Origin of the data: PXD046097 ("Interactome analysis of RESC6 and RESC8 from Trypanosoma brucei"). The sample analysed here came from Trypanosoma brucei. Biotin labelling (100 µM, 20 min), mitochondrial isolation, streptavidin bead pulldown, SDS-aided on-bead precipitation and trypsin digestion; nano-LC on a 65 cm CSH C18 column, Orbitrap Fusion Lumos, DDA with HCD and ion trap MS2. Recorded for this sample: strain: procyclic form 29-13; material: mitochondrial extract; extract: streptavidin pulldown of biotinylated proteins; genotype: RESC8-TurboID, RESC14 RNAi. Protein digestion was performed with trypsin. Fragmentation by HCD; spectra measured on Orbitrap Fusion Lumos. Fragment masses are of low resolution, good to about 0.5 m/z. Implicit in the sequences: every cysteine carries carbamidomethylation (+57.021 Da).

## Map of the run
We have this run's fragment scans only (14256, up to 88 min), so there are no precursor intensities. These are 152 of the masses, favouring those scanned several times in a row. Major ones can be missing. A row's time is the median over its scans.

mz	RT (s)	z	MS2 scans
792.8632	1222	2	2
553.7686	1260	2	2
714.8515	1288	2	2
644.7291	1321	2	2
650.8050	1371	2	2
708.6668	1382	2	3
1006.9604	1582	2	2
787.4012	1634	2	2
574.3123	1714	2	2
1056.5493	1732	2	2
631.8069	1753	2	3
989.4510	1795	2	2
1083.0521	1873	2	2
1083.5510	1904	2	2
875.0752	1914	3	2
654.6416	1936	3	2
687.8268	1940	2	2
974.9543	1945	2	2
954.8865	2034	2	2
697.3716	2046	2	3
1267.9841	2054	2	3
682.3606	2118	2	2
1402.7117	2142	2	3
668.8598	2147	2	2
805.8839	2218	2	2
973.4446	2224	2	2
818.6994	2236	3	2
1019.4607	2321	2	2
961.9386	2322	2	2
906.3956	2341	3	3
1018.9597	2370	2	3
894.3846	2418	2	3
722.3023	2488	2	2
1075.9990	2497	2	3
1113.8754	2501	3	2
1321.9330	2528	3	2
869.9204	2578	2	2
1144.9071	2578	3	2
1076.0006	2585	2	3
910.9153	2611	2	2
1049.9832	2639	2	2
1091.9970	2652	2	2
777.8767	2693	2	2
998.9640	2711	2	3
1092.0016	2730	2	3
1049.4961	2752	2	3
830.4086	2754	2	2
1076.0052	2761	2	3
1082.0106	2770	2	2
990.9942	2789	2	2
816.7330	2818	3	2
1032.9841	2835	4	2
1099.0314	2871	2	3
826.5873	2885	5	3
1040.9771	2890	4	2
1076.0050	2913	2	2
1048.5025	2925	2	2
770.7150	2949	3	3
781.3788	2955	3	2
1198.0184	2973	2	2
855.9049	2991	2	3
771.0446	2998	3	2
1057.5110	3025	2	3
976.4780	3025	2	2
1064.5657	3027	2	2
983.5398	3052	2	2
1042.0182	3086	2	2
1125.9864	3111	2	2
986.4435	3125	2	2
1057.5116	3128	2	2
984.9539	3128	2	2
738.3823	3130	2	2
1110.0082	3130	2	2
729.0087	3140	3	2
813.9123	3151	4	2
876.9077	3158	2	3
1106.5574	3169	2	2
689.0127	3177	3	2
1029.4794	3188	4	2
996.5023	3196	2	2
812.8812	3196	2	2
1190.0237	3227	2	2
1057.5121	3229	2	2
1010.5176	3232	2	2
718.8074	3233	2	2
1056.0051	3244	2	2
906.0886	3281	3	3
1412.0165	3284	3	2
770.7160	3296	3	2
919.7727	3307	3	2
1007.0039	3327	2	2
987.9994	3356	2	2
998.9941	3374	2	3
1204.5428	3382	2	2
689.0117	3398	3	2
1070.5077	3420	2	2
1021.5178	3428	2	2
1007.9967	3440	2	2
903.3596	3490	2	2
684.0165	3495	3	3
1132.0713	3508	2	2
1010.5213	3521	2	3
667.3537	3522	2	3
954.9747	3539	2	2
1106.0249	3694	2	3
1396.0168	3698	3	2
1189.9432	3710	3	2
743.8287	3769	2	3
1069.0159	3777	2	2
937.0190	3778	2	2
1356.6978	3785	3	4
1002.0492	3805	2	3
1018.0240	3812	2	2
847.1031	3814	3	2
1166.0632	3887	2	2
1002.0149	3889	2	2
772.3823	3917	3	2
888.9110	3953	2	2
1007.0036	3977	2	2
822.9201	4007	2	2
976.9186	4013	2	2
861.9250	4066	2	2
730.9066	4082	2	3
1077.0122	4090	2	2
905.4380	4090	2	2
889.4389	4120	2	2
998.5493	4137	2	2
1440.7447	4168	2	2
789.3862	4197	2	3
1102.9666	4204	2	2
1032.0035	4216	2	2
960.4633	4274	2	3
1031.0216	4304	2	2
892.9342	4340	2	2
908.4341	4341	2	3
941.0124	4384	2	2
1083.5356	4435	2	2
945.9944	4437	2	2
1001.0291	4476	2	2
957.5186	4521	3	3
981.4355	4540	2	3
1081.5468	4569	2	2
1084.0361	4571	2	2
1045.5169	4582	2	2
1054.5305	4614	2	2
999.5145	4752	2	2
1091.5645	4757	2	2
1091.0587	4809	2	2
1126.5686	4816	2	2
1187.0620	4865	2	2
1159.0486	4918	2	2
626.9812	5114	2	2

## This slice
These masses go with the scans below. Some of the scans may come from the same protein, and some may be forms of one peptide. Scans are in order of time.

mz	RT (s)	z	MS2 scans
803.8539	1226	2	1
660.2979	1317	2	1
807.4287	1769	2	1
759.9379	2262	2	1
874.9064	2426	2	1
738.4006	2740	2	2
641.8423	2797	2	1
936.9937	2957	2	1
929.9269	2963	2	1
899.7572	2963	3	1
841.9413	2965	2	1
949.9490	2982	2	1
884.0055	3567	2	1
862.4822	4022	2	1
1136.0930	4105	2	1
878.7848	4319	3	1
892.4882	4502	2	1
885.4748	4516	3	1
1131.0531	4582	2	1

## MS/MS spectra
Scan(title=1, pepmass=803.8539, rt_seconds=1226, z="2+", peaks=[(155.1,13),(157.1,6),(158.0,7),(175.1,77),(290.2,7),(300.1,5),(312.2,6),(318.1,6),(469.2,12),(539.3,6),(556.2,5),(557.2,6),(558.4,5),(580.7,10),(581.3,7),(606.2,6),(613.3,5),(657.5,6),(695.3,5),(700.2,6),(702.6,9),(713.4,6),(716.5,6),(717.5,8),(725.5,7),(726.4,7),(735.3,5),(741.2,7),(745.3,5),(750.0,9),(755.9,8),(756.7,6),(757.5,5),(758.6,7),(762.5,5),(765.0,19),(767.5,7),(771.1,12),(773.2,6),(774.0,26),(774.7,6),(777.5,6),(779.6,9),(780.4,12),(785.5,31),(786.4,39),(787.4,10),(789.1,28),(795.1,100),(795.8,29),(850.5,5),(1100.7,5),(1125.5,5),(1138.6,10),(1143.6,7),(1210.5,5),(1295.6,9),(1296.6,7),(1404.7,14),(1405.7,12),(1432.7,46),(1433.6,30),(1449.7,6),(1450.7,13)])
Best candidate: GPYESGSGHSSGLGHR with a sodium ion in place of a proton (+21.982 Da); the site is not settled 0.90
Protein: Hornerin (HRNR, Q86YZ3, Homo sapiens), a common contaminant
Labelled peaks:
  155.1 b2
  157.1 y1-H2O
  158.0 y1-NH3
  175.1 y1
  290.2 a3
  300.1 b3-H2O
  312.2 y2
  318.1 b3
  469.2 b4
  556.2 b5
  613.3 b6
  695.3 y7-H2O
  700.2 b7
  713.4 y7
  795.1 prec-H2O^2
  795.8 prec-NH3^2
  850.5 y8
  1125.5 b12
  1138.6 y12
  1210.5 a13
  1295.6 b14
  1296.6 b14 13C
  1404.7 a15
  1432.7 b15
  1433.6 b15 13C

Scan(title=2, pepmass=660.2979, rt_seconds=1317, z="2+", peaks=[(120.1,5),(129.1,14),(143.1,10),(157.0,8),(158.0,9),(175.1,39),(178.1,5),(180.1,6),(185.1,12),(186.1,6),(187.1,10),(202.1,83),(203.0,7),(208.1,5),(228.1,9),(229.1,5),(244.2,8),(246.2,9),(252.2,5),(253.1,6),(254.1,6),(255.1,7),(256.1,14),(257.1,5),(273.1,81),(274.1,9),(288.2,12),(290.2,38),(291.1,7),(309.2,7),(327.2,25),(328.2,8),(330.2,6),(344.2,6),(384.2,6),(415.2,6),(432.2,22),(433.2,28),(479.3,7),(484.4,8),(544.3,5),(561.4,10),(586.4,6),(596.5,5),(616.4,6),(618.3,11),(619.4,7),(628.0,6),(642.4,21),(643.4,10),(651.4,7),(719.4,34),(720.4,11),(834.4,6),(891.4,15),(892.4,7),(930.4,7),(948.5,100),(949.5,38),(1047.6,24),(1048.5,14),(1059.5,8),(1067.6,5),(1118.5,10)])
Best candidate: SNAVGGDTGGVDDR 0.99
Protein: Uncharacterized protein (Tb10.26.0440, Q389J4)
Labelled peaks:
  157.0 y1-H2O
  158.0 y1-NH3
  175.1 y1
  185.1 b2-NH3
  202.1 b2
  255.1 b3-H2O
  256.1 b3-NH3
  273.1 b3
  290.2 y2
  344.2 a4
  544.3 y5-NH3
  561.4 y5
  618.3 y6
  651.4 prec-H2O^2
  719.4 y7
  720.4 y7 13C
  834.4 y8
  891.4 y9
  892.4 y9 13C
  930.4 y10-H2O
  948.5 y10
  949.5 y10 13C
  1047.6 y11
  1048.5 y11 13C
  1118.5 y12

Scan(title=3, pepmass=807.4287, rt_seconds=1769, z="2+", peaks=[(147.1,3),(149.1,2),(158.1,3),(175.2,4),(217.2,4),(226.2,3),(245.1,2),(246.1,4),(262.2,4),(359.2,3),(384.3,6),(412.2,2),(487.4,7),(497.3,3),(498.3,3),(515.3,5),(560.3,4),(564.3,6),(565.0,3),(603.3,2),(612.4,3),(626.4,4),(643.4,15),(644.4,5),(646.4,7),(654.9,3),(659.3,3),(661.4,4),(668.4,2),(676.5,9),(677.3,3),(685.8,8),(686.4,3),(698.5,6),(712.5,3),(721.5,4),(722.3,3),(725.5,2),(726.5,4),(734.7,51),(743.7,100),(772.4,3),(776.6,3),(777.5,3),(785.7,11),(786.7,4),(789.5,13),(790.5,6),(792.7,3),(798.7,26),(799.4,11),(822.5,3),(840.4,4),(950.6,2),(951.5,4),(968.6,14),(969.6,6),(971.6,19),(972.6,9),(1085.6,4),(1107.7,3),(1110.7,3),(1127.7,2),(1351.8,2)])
Best candidate: SGTPFRPLDRPQDK 0.99
Protein: Uncharacterized protein (Tb09.160.0760, Q38FW3)
Labelled peaks:
  147.1 y1
  245.1 y2-NH3
  246.1 b3
  262.2 y2
  487.4 y4
  626.4 y5-NH3
  643.4 y5
  644.4 y5 13C
  646.4 b6
  734.7 b13^2
  743.7 b7
  798.7 prec-H2O^2
  950.6 y8-H2O
  951.5 y8-NH3
  968.6 y8
  969.6 y8 13C
  971.6 b9
  972.6 b9 13C
  1107.7 y9-NH3
  1110.7 b10-NH3
  1127.7 b10
  1351.8 y11-NH3

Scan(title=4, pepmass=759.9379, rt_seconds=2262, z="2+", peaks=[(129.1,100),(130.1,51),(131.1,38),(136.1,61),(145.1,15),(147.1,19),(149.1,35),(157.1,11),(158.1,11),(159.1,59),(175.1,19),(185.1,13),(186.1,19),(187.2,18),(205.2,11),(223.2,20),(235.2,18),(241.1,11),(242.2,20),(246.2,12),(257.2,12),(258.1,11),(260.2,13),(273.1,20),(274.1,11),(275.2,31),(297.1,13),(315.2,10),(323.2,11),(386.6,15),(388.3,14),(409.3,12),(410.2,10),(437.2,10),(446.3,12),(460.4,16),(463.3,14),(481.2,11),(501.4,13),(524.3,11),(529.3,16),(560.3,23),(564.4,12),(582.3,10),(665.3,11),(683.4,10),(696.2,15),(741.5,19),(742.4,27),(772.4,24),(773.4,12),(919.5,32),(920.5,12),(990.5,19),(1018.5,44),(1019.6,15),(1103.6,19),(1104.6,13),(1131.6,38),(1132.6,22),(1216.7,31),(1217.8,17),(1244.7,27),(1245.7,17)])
Best candidate: RTAAENEFVLLKK 0.99
Labelled peaks:
  129.1 a1
  147.1 y1
  257.2 y2-H2O
  258.1 b2
  275.2 y2
  388.3 y3
  501.4 y4 or a5
  529.3 b5
  772.4 b7
  773.4 b7 13C
  919.5 b8
  920.5 b8 13C
  990.5 y8
  1018.5 b9
  1019.6 b9 13C
  1103.6 a10
  1131.6 b10
  1132.6 b10 13C
  1244.7 b11
  1245.7 b11 13C

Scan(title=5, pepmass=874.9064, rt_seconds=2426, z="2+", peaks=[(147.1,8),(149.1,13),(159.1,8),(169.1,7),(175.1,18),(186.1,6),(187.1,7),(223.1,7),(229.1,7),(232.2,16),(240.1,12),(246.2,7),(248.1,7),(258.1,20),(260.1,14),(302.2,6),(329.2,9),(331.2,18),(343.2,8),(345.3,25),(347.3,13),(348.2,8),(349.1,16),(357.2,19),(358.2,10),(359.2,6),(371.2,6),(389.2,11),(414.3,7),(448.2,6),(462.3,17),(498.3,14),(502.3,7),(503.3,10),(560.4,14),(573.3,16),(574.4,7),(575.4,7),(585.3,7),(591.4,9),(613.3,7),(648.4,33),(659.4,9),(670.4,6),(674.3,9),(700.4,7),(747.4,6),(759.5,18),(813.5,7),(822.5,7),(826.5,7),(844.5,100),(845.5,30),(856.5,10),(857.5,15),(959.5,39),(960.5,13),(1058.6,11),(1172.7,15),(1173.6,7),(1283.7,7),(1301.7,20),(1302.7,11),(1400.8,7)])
Best candidate: TSCVENVDPVGEDSLK 0.99
Protein: Uncharacterized protein (Tb09.160.0760, Q38FW3)
Labelled peaks:
  147.1 y1
  260.1 y2
  329.2 y3-H2O
  331.2 b3-H2O
  347.3 y3
  349.1 b3
  448.2 b4
  462.3 y4
  573.3 y5-H2O
  591.4 y5
  648.4 y6
  674.3 b6-NH3
  747.4 y7
  826.5 y8-H2O
  844.5 y8
  845.5 y8 13C
  959.5 y9
  960.5 y9 13C
  1058.6 y10
  1172.7 y11
  1173.6 y11 13C
  1283.7 y12-H2O
  1301.7 y12
  1302.7 y12 13C
  1400.8 y13

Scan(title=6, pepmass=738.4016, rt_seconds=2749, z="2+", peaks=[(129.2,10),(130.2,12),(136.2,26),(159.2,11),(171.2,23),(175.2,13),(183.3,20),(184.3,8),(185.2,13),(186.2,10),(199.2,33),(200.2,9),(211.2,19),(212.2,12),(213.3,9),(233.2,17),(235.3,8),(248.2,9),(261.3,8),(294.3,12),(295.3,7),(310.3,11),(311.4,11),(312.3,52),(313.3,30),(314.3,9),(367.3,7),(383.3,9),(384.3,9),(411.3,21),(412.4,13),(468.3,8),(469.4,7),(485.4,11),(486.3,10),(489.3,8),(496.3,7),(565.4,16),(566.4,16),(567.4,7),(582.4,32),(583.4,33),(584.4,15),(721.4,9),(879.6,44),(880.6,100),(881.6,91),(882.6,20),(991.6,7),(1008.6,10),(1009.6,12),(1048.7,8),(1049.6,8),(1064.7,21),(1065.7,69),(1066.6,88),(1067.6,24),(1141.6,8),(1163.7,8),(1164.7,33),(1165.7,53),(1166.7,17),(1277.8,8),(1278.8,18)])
Best candidate: not identified

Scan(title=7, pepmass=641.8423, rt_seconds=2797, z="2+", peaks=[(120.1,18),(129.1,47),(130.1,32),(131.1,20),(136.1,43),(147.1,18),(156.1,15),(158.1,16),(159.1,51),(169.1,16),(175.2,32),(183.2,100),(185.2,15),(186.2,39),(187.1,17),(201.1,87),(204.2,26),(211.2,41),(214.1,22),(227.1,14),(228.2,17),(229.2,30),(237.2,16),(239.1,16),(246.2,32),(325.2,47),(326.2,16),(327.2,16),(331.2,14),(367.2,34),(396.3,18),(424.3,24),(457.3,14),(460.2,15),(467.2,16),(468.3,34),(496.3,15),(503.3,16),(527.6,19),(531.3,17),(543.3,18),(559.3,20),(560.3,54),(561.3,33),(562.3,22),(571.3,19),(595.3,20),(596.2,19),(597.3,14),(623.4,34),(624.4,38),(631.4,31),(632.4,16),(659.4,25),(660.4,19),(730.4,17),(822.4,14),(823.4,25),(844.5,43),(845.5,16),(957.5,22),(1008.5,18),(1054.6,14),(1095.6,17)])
Best candidate: EVPLNVYTYGK 0.99
Protein: Uncharacterized protein (Tb08.26N11.330, Q581Z4)
Labelled peaks:
  129.1 y1-H2O
  136.1 Y immonium
  147.1 y1
  186.2 y2-H2O
  201.1 a2
  204.2 y2
  211.2 b2-H2O
  229.2 b2
  367.2 y3
  468.3 y4
  631.4 y5
  632.4 y5 13C
  730.4 y6
  844.5 y7
  845.5 y7 13C
  957.5 y8
  1054.6 y9

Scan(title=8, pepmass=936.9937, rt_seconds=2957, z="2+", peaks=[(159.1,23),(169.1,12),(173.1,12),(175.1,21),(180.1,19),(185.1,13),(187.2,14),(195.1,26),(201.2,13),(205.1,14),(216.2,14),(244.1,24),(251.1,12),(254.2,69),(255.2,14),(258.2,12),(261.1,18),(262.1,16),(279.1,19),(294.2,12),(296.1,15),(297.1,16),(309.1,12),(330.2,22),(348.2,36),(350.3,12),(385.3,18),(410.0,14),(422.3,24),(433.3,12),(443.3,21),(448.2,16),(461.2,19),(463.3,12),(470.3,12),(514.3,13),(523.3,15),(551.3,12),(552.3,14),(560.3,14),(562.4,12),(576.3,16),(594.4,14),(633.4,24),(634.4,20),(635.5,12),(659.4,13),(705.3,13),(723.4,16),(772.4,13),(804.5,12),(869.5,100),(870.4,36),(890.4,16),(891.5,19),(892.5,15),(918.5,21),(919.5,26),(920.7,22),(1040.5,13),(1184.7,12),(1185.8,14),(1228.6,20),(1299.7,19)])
Best candidate: LM[Oxidation]SLLASTGNPPNITAEK 0.99
Protein: Uncharacterized protein (Tb10.26.0440, Q389J4)
Labelled peaks:
  258.2 y2-H2O
  261.1 b2
  330.2 y3-NH3 or b3-H2O
  348.2 b3
  433.3 a4
  443.3 b4-H2O
  448.2 y4
  461.2 b4
  772.4 y7
  869.5 y8
  870.4 y8 13C
  890.4 b9
  1040.5 y10
  1228.6 y12
  1299.7 y13

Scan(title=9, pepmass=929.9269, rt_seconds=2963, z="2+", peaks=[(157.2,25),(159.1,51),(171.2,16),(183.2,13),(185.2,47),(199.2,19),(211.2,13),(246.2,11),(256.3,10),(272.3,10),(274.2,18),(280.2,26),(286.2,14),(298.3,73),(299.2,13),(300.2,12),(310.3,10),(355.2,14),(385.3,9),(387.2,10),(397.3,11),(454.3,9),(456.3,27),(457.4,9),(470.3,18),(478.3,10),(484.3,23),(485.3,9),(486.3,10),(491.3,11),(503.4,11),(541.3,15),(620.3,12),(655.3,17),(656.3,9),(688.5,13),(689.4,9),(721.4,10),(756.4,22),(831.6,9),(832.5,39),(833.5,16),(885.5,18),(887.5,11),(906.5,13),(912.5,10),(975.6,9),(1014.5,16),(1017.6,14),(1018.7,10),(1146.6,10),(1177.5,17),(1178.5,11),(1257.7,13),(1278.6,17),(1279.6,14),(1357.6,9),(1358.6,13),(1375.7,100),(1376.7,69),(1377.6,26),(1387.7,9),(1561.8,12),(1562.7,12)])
Best candidate: SPIWPTYEETNACYK 0.99
Protein: Proline dehydrogenase (Tb07.8P12.290, Q57U33)
Labelled peaks:
  157.2 a2
  159.1 W immonium
  185.2 b2
  280.2 b3-H2O
  298.3 b3
  310.3 y2
  456.3 a4
  470.3 y3
  484.3 b4
  485.3 b4 13C
  541.3 y4
  655.3 y5
  656.3 y5 13C
  688.5 y11^2
  756.4 y6
  885.5 y7
  1014.5 y8
  1177.5 y9
  1178.5 y9 13C
  1278.6 y10
  1279.6 y10 13C
  1357.6 y11-H2O
  1358.6 y11-NH3
  1375.7 y11
  1376.7 y11 13C
  1561.8 y12
  1562.7 y12 13C

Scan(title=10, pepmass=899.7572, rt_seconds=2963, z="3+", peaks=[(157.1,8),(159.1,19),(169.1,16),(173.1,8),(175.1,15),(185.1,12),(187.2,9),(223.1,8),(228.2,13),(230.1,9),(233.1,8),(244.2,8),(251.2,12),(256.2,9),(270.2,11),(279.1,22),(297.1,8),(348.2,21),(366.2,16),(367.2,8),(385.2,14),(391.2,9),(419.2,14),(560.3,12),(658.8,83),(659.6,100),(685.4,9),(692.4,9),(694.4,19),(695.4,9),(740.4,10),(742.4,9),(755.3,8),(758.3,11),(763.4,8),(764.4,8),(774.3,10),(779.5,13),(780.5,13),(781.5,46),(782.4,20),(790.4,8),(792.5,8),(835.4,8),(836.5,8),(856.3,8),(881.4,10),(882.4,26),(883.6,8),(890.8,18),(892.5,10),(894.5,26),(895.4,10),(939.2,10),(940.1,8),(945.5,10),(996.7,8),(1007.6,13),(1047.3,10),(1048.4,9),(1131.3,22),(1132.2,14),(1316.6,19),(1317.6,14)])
Best candidate: unknown

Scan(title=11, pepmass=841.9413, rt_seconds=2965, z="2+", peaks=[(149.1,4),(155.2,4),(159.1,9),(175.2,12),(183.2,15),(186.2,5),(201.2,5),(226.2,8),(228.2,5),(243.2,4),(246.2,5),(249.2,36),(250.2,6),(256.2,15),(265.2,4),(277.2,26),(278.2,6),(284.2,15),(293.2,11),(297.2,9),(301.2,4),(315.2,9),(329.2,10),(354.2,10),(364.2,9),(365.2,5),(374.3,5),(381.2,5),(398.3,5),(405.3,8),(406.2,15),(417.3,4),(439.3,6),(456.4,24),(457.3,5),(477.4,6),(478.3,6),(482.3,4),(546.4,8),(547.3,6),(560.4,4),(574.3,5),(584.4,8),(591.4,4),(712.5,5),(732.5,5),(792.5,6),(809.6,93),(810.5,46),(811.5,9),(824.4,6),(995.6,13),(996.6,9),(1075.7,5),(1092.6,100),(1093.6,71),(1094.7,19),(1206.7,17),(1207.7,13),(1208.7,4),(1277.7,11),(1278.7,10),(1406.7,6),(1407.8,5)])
Best candidate: LYEANPWPQQPLAR 0.99
Protein: Uncharacterized protein (Tb09.160.0470, Q38FZ3)
Labelled peaks:
  159.1 W immonium
  175.2 y1
  228.2 y2-H2O
  246.2 y2
  249.2 a2
  277.2 b2
  405.3 y7^2
  406.2 b3
  439.3 y4-NH3
  456.4 y4
  457.3 y4 13C
  477.4 b4
  574.3 b5-NH3
  584.4 y5
  591.4 b5
  712.5 y6
  792.5 y7-NH3
  809.6 y7
  810.5 y7 13C
  995.6 y8
  996.6 y8 13C
  1075.7 y9-NH3
  1092.6 y9
  1093.6 y9 13C
  1206.7 y10
  1207.7 y10 13C
  1277.7 y11
  1278.7 y11 13C
  1406.7 y12
  1407.8 y12 13C

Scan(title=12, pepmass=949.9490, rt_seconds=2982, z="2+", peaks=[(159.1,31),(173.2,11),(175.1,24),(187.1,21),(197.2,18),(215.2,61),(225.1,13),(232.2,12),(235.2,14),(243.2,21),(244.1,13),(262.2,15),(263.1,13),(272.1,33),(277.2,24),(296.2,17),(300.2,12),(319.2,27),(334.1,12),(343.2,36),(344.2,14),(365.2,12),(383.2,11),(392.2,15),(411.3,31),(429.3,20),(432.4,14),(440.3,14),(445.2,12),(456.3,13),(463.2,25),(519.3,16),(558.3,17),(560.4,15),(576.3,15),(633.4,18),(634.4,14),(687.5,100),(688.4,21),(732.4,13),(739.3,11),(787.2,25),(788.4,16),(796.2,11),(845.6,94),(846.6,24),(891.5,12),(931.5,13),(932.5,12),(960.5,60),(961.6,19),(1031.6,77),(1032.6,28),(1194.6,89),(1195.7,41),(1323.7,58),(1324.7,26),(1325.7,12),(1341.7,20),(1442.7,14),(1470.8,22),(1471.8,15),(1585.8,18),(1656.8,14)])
Best candidate: EIADFEYADGTPASISGR 0.99
Protein: Uncharacterized protein (Tb11.02.2250, Q385V2)
Labelled peaks:
  175.1 y1
  215.2 a2
  225.1 b2-H2O
  232.2 y2
  243.2 b2
  296.2 b3-H2O
  319.2 y3
  411.3 b4-H2O
  429.3 b4
  432.4 y4
  519.3 y5
  558.3 b5-H2O
  576.3 b5
  687.5 y7
  688.4 y7 13C
  845.6 y9
  846.6 y9 13C
  960.5 y10
  961.6 y10 13C
  1031.6 y11
  1032.6 y11 13C
  1194.6 y12
  1195.7 y12 13C
  1323.7 y13
  1324.7 y13 13C
  1470.8 y14
  1471.8 y14 13C
  1585.8 y15
  1656.8 y16

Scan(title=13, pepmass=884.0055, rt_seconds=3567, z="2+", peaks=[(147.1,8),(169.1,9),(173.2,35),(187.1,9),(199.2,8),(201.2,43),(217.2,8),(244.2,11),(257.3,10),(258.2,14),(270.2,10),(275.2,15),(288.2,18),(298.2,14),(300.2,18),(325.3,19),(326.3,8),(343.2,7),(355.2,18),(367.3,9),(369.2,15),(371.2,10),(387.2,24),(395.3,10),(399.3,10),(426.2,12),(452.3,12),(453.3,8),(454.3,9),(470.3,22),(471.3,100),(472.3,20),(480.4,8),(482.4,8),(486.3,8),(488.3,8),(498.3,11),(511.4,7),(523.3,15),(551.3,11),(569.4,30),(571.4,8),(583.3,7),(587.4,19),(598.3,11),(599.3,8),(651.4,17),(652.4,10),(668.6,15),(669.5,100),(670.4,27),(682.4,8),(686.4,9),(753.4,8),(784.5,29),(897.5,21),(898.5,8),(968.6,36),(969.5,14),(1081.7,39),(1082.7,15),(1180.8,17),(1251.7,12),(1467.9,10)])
Best candidate: TVVSEAVLALDPTPVQK 0.99
Protein: Proline dehydrogenase (Tb07.8P12.290, Q57U33)
Labelled peaks:
  147.1 y1
  173.2 a2
  201.2 b2
  257.3 y2-H2O
  258.2 y2-NH3
  275.2 y2
  300.2 b3
  369.2 b4-H2O
  387.2 b4
  454.3 y4-NH3
  471.3 y4
  472.3 y4 13C
  488.3 a5
  498.3 b5-H2O
  569.4 b6-H2O
  587.4 b6
  651.4 y6-H2O
  669.5 y6
  670.4 y6 13C
  686.4 b7
  784.5 y7
  897.5 y8
  898.5 y8 13C
  968.6 y9
  969.5 y9 13C
  1081.7 y10
  1082.7 y10 13C
  1180.8 y11
  1251.7 y12
  1467.9 y14

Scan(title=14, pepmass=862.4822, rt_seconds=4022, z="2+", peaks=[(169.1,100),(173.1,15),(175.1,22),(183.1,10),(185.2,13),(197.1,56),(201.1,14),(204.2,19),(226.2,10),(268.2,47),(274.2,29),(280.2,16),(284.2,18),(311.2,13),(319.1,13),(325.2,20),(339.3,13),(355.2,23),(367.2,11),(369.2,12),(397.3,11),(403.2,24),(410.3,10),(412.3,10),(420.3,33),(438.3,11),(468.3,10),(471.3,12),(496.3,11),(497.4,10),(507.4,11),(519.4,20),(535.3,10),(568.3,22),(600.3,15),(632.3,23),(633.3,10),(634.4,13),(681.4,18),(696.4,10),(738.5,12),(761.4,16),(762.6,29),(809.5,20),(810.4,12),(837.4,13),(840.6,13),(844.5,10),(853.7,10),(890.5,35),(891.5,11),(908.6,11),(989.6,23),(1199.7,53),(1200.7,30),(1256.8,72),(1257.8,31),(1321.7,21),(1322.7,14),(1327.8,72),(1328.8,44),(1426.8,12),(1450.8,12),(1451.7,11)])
Best candidate: ISPVAGPLVEELVTDGK 0.99
Protein: Uncharacterized protein (Tb09.160.0470, Q38FZ3)
Labelled peaks:
  173.1 a2
  183.1 b2-H2O
  201.1 b2
  204.2 y2
  280.2 b3-H2O
  319.1 y3
  369.2 a4
  397.3 b4
  403.2 y4-NH3
  420.3 y4
  468.3 b5
  507.4 b6-H2O
  519.4 y5
  600.3 y11^2
  632.3 y6
  633.3 y6 13C
  761.4 y7
  762.6 y15^2
  853.7 prec-H2O^2
  890.5 y8
  891.5 y8 13C
  989.6 y9
  1199.7 y11
  1200.7 y11 13C
  1256.8 y12
  1257.8 y12 13C
  1327.8 y13
  1328.8 y13 13C
  1426.8 y14

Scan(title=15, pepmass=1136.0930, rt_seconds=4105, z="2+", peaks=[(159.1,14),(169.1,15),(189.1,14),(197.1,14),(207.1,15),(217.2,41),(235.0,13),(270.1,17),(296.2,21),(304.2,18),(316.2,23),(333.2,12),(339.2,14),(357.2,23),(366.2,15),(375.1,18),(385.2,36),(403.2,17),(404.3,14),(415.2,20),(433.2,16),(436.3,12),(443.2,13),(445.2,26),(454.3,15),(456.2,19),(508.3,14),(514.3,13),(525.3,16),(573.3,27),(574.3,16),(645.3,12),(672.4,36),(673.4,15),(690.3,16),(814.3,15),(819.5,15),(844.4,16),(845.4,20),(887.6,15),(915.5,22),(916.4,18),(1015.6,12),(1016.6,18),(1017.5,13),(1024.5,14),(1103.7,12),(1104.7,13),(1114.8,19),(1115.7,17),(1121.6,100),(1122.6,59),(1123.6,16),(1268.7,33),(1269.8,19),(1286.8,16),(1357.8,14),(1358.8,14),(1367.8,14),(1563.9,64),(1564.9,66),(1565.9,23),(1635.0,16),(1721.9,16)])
Best candidate: SEVSFSAPVVFPPLHQVTAATS 0.99
Protein: Uncharacterized protein (Tb09.211.2670, Q38DN7)
Labelled peaks:
  189.1 a2 or y2-H2O
  207.1 y2
  217.2 b2
  316.2 b3
  375.1 a4
  385.2 b4-H2O
  403.2 b4
  690.3 b7-H2O
  814.3 y8
  1024.5 y10
  1103.7 y11-H2O
  1121.6 y11
  1122.6 y11 13C
  1268.7 y12
  1269.8 y12 13C
  1367.8 y13
  1563.9 y15
  1564.9 y15 13C
  1635.0 y16
  1721.9 y17

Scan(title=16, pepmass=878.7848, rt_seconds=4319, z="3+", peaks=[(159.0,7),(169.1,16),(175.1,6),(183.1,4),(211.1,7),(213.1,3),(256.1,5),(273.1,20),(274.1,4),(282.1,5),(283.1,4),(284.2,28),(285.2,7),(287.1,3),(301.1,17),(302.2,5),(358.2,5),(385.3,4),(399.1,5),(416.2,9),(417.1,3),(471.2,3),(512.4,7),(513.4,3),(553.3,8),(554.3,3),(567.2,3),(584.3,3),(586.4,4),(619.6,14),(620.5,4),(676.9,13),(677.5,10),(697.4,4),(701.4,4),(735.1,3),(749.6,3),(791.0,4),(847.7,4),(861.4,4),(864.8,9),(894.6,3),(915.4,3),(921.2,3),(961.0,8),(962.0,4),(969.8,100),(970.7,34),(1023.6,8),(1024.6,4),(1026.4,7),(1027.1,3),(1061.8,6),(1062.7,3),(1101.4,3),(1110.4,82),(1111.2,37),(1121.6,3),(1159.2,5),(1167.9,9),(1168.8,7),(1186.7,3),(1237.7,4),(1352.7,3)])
Best candidate: NWDPAIPLFLDDVDEQGRPAPLR 0.99
Protein: Uncharacterized protein (Tb11.02.2250, Q385V2)
Labelled peaks:
  159.0 W immonium
  175.1 y1
  273.1 a2
  284.2 b2-NH3
  301.1 b2
  385.3 y3
  416.2 b3
  417.1 b3 13C
  512.4 y9^2
  553.3 y5
  554.3 y5 13C
  567.2 b5-NH3
  584.3 b5
  619.6 y11^2
  676.9 y12^2
  697.4 b6
  791.0 y14^2
  864.8 y15^2
  894.6 y8
  921.2 y16^2
  969.8 y17^2
  1023.6 y9
  1024.6 y9 13C
  1061.8 y19^2
  1110.4 y20^2
  1121.6 y10-NH3
  1167.9 y21^2
  1237.7 y11
  1352.7 y12

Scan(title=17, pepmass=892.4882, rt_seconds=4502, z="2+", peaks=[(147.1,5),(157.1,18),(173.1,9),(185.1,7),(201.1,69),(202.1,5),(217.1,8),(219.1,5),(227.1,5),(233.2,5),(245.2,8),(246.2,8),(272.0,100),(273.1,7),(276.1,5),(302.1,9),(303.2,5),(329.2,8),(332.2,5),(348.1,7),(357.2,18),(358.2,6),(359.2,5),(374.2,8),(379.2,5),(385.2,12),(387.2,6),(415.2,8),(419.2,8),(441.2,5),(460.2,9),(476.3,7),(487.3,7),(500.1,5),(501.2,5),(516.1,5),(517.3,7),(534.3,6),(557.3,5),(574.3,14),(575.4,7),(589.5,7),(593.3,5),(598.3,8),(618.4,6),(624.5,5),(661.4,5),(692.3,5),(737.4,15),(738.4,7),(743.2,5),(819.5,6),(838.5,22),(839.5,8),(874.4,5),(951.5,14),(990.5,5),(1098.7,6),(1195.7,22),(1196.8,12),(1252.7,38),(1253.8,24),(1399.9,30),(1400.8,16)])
Best candidate: AEAIFGPFLTYNTLVK 0.99
Protein: Proline dehydrogenase (Tb07.8P12.290, Q57U33)
Labelled peaks:
  147.1 y1
  173.1 a2
  201.1 b2
  246.2 y2
  272.0 b3
  357.2 a4
  385.2 b4
  460.2 y4
  476.3 y8^2
  557.3 y5-NH3
  574.3 y5
  575.4 y5 13C
  598.3 y10^2
  737.4 y6
  738.4 y6 13C
  838.5 y7
  839.5 y7 13C
  951.5 y8
  1098.7 y9
  1195.7 y10
  1196.8 y10 13C
  1252.7 y11
  1253.8 y11 13C
  1399.9 y12
  1400.8 y12 13C

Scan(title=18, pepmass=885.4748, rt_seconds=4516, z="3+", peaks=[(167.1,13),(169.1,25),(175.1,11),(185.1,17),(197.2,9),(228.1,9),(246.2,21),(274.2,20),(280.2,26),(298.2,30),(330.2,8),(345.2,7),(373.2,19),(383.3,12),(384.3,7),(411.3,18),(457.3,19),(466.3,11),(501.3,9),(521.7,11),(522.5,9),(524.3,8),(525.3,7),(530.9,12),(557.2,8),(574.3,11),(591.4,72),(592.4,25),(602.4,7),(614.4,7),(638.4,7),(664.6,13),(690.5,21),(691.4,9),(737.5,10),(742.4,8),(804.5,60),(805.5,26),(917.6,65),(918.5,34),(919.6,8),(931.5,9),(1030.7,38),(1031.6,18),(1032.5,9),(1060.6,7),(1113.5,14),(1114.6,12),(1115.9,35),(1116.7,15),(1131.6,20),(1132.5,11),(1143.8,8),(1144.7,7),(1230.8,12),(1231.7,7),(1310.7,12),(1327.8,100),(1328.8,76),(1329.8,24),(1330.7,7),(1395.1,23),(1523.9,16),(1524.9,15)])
Best candidate: CLVQTGGNTEAPVPSLILNVPFTAR 0.99
Protein: Uncharacterized protein (Tb09.211.2010, Q38DV3)
Labelled peaks:
  175.1 y1
  228.1 y2-H2O
  246.2 y2
  274.2 b2
  330.2 y3-NH3 or b6^2
  345.2 a3
  373.2 b3
  466.3 b9^2
  501.3 b4
  530.9 b10^2
  574.3 y5-NH3 or a5
  591.4 y5
  592.4 y5 13C
  602.4 b5
  664.6 y12^2 or b13^2
  690.5 y6
  691.4 y6 13C
  804.5 y7
  805.5 y7 13C
  917.6 y8
  918.5 y8 13C
  931.5 b9
  1030.7 y9
  1031.6 y9 13C
  1060.6 b10
  1113.5 b11-H2O
  1131.6 b11
  1132.5 b11 13C
  1143.8 y10
  1144.7 y10 13C
  1230.8 y11
  1327.8 y12
  1328.8 y12 13C
  1523.9 y14
  1524.9 y14 13C

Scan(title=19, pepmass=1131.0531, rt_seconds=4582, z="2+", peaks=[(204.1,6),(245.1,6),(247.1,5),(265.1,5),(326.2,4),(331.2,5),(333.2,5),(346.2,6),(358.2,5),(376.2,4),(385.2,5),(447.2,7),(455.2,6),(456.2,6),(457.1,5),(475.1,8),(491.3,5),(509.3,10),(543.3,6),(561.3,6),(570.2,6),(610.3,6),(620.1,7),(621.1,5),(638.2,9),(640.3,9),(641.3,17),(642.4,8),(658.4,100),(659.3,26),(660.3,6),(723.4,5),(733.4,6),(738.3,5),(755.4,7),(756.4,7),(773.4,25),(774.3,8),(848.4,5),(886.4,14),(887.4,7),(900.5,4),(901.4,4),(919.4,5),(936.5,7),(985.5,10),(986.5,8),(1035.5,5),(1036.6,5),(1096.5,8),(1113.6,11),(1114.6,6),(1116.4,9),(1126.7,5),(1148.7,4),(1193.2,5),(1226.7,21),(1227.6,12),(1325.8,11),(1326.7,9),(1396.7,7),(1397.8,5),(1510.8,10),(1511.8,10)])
Best candidate: YTEDEINAVLQVLDPNNEGK 0.99
Protein: Proline dehydrogenase (Tb07.8P12.290, Q57U33)
Labelled peaks:
  204.1 y2
  247.1 b2-H2O
  265.1 b2
  333.2 y3
  376.2 b3-H2O
  447.2 y4
  491.3 b4-H2O
  509.3 b4
  543.3 y5-H2O
  561.3 y5
  610.3 a5
  638.2 b5
  640.3 y6-H2O
  641.3 y6-NH3
  642.4 y6-NH3 13C
  658.4 y6
  659.3 y6 13C
  723.4 a6
  733.4 b6-H2O
  755.4 y7-H2O
  773.4 y7
  774.3 y7 13C
  848.4 b7-NH3
  886.4 y8
  887.4 y8 13C
  919.4 b8-NH3
  936.5 b8
  985.5 y9
  986.5 y9 13C
  1035.5 b9
  1096.5 y10-NH3
  1113.6 y10
  1114.6 y10 13C
  1148.7 b10
  1226.7 y11
  1227.6 y11 13C
  1325.8 y12
  1326.7 y12 13C
  1396.7 y13
  1397.8 y13 13C
  1510.8 y14
  1511.8 y14 13C

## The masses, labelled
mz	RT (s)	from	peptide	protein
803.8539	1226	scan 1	GPYESGSGHSSGLGHR, carrying a sodium ion in place of a proton (+21.982 Da) at an undetermined site	HRNR of Homo sapiens, a contaminant
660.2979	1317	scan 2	SNAVGGDTGGVDDR	Uncharacterized protein (Q389J4)
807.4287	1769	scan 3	SGTPFRPLDRPQDK	Uncharacterized protein (Q38FW3)
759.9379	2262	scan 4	RTAAENEFVLLKK	-
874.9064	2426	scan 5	TSCVENVDPVGEDSLK	Uncharacterized protein (Q38FW3)
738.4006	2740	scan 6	unlabelled	-
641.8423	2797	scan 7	EVPLNVYTYGK	Tb08.26N11.330
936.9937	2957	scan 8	LM[Oxidation]SLLASTGNPPNITAEK	Uncharacterized protein (Q389J4)
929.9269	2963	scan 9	SPIWPTYEETNACYK	Tb07.8P12.290
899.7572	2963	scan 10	unlabelled	-
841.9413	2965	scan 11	LYEANPWPQQPLAR	Uncharacterized protein (Q38FZ3)
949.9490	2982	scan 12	EIADFEYADGTPASISGR	Uncharacterized protein (Q385V2)
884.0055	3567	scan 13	TVVSEAVLALDPTPVQK	Tb07.8P12.290
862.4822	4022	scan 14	ISPVAGPLVEELVTDGK	Uncharacterized protein (Q38FZ3)
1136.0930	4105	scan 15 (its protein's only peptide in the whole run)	SEVSFSAPVVFPPLHQVTAATS	Uncharacterized protein (Q38DN7) (rests on one peptide)
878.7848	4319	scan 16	NWDPAIPLFLDDVDEQGRPAPLR	Uncharacterized protein (Q385V2)
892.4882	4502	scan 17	AEAIFGPFLTYNTLVK	Tb07.8P12.290
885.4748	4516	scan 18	CLVQTGGNTEAPVPSLILNVPFTAR	Uncharacterized protein (Q38DV3)
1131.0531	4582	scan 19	YTEDEINAVLQVLDPNNEGK	Tb07.8P12.290

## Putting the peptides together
- Scans 2 and 8: 2 peptides of Uncharacterized protein (Tb10.26.0440, Q389J4). These scans cover residues 36-49 and 775-792 of its 1361 residues.
- Scans 3 and 5: 2 peptides of Uncharacterized protein (Tb09.160.0760, Q38FW3). These scans cover residues 24-39 and 310-323 of its 407 residues.
- Scans 9, 13, 17 and 19: 4 peptides of Proline dehydrogenase (Tb07.8P12.290, Q57U33). These scans cover residues 68-83, 258-277, 285-301 and 423-437 of its 556 residues.
- Scans 11 and 14: 2 peptides of Uncharacterized protein (Tb09.160.0470, Q38FZ3). These scans cover residues 428-444 and 479-492 of its 734 residues.
- Scans 12 and 16: 2 peptides of Uncharacterized protein (Tb11.02.2250, Q385V2). These scans cover residues 1345-1362 and 1404-1426 of its 1522 residues.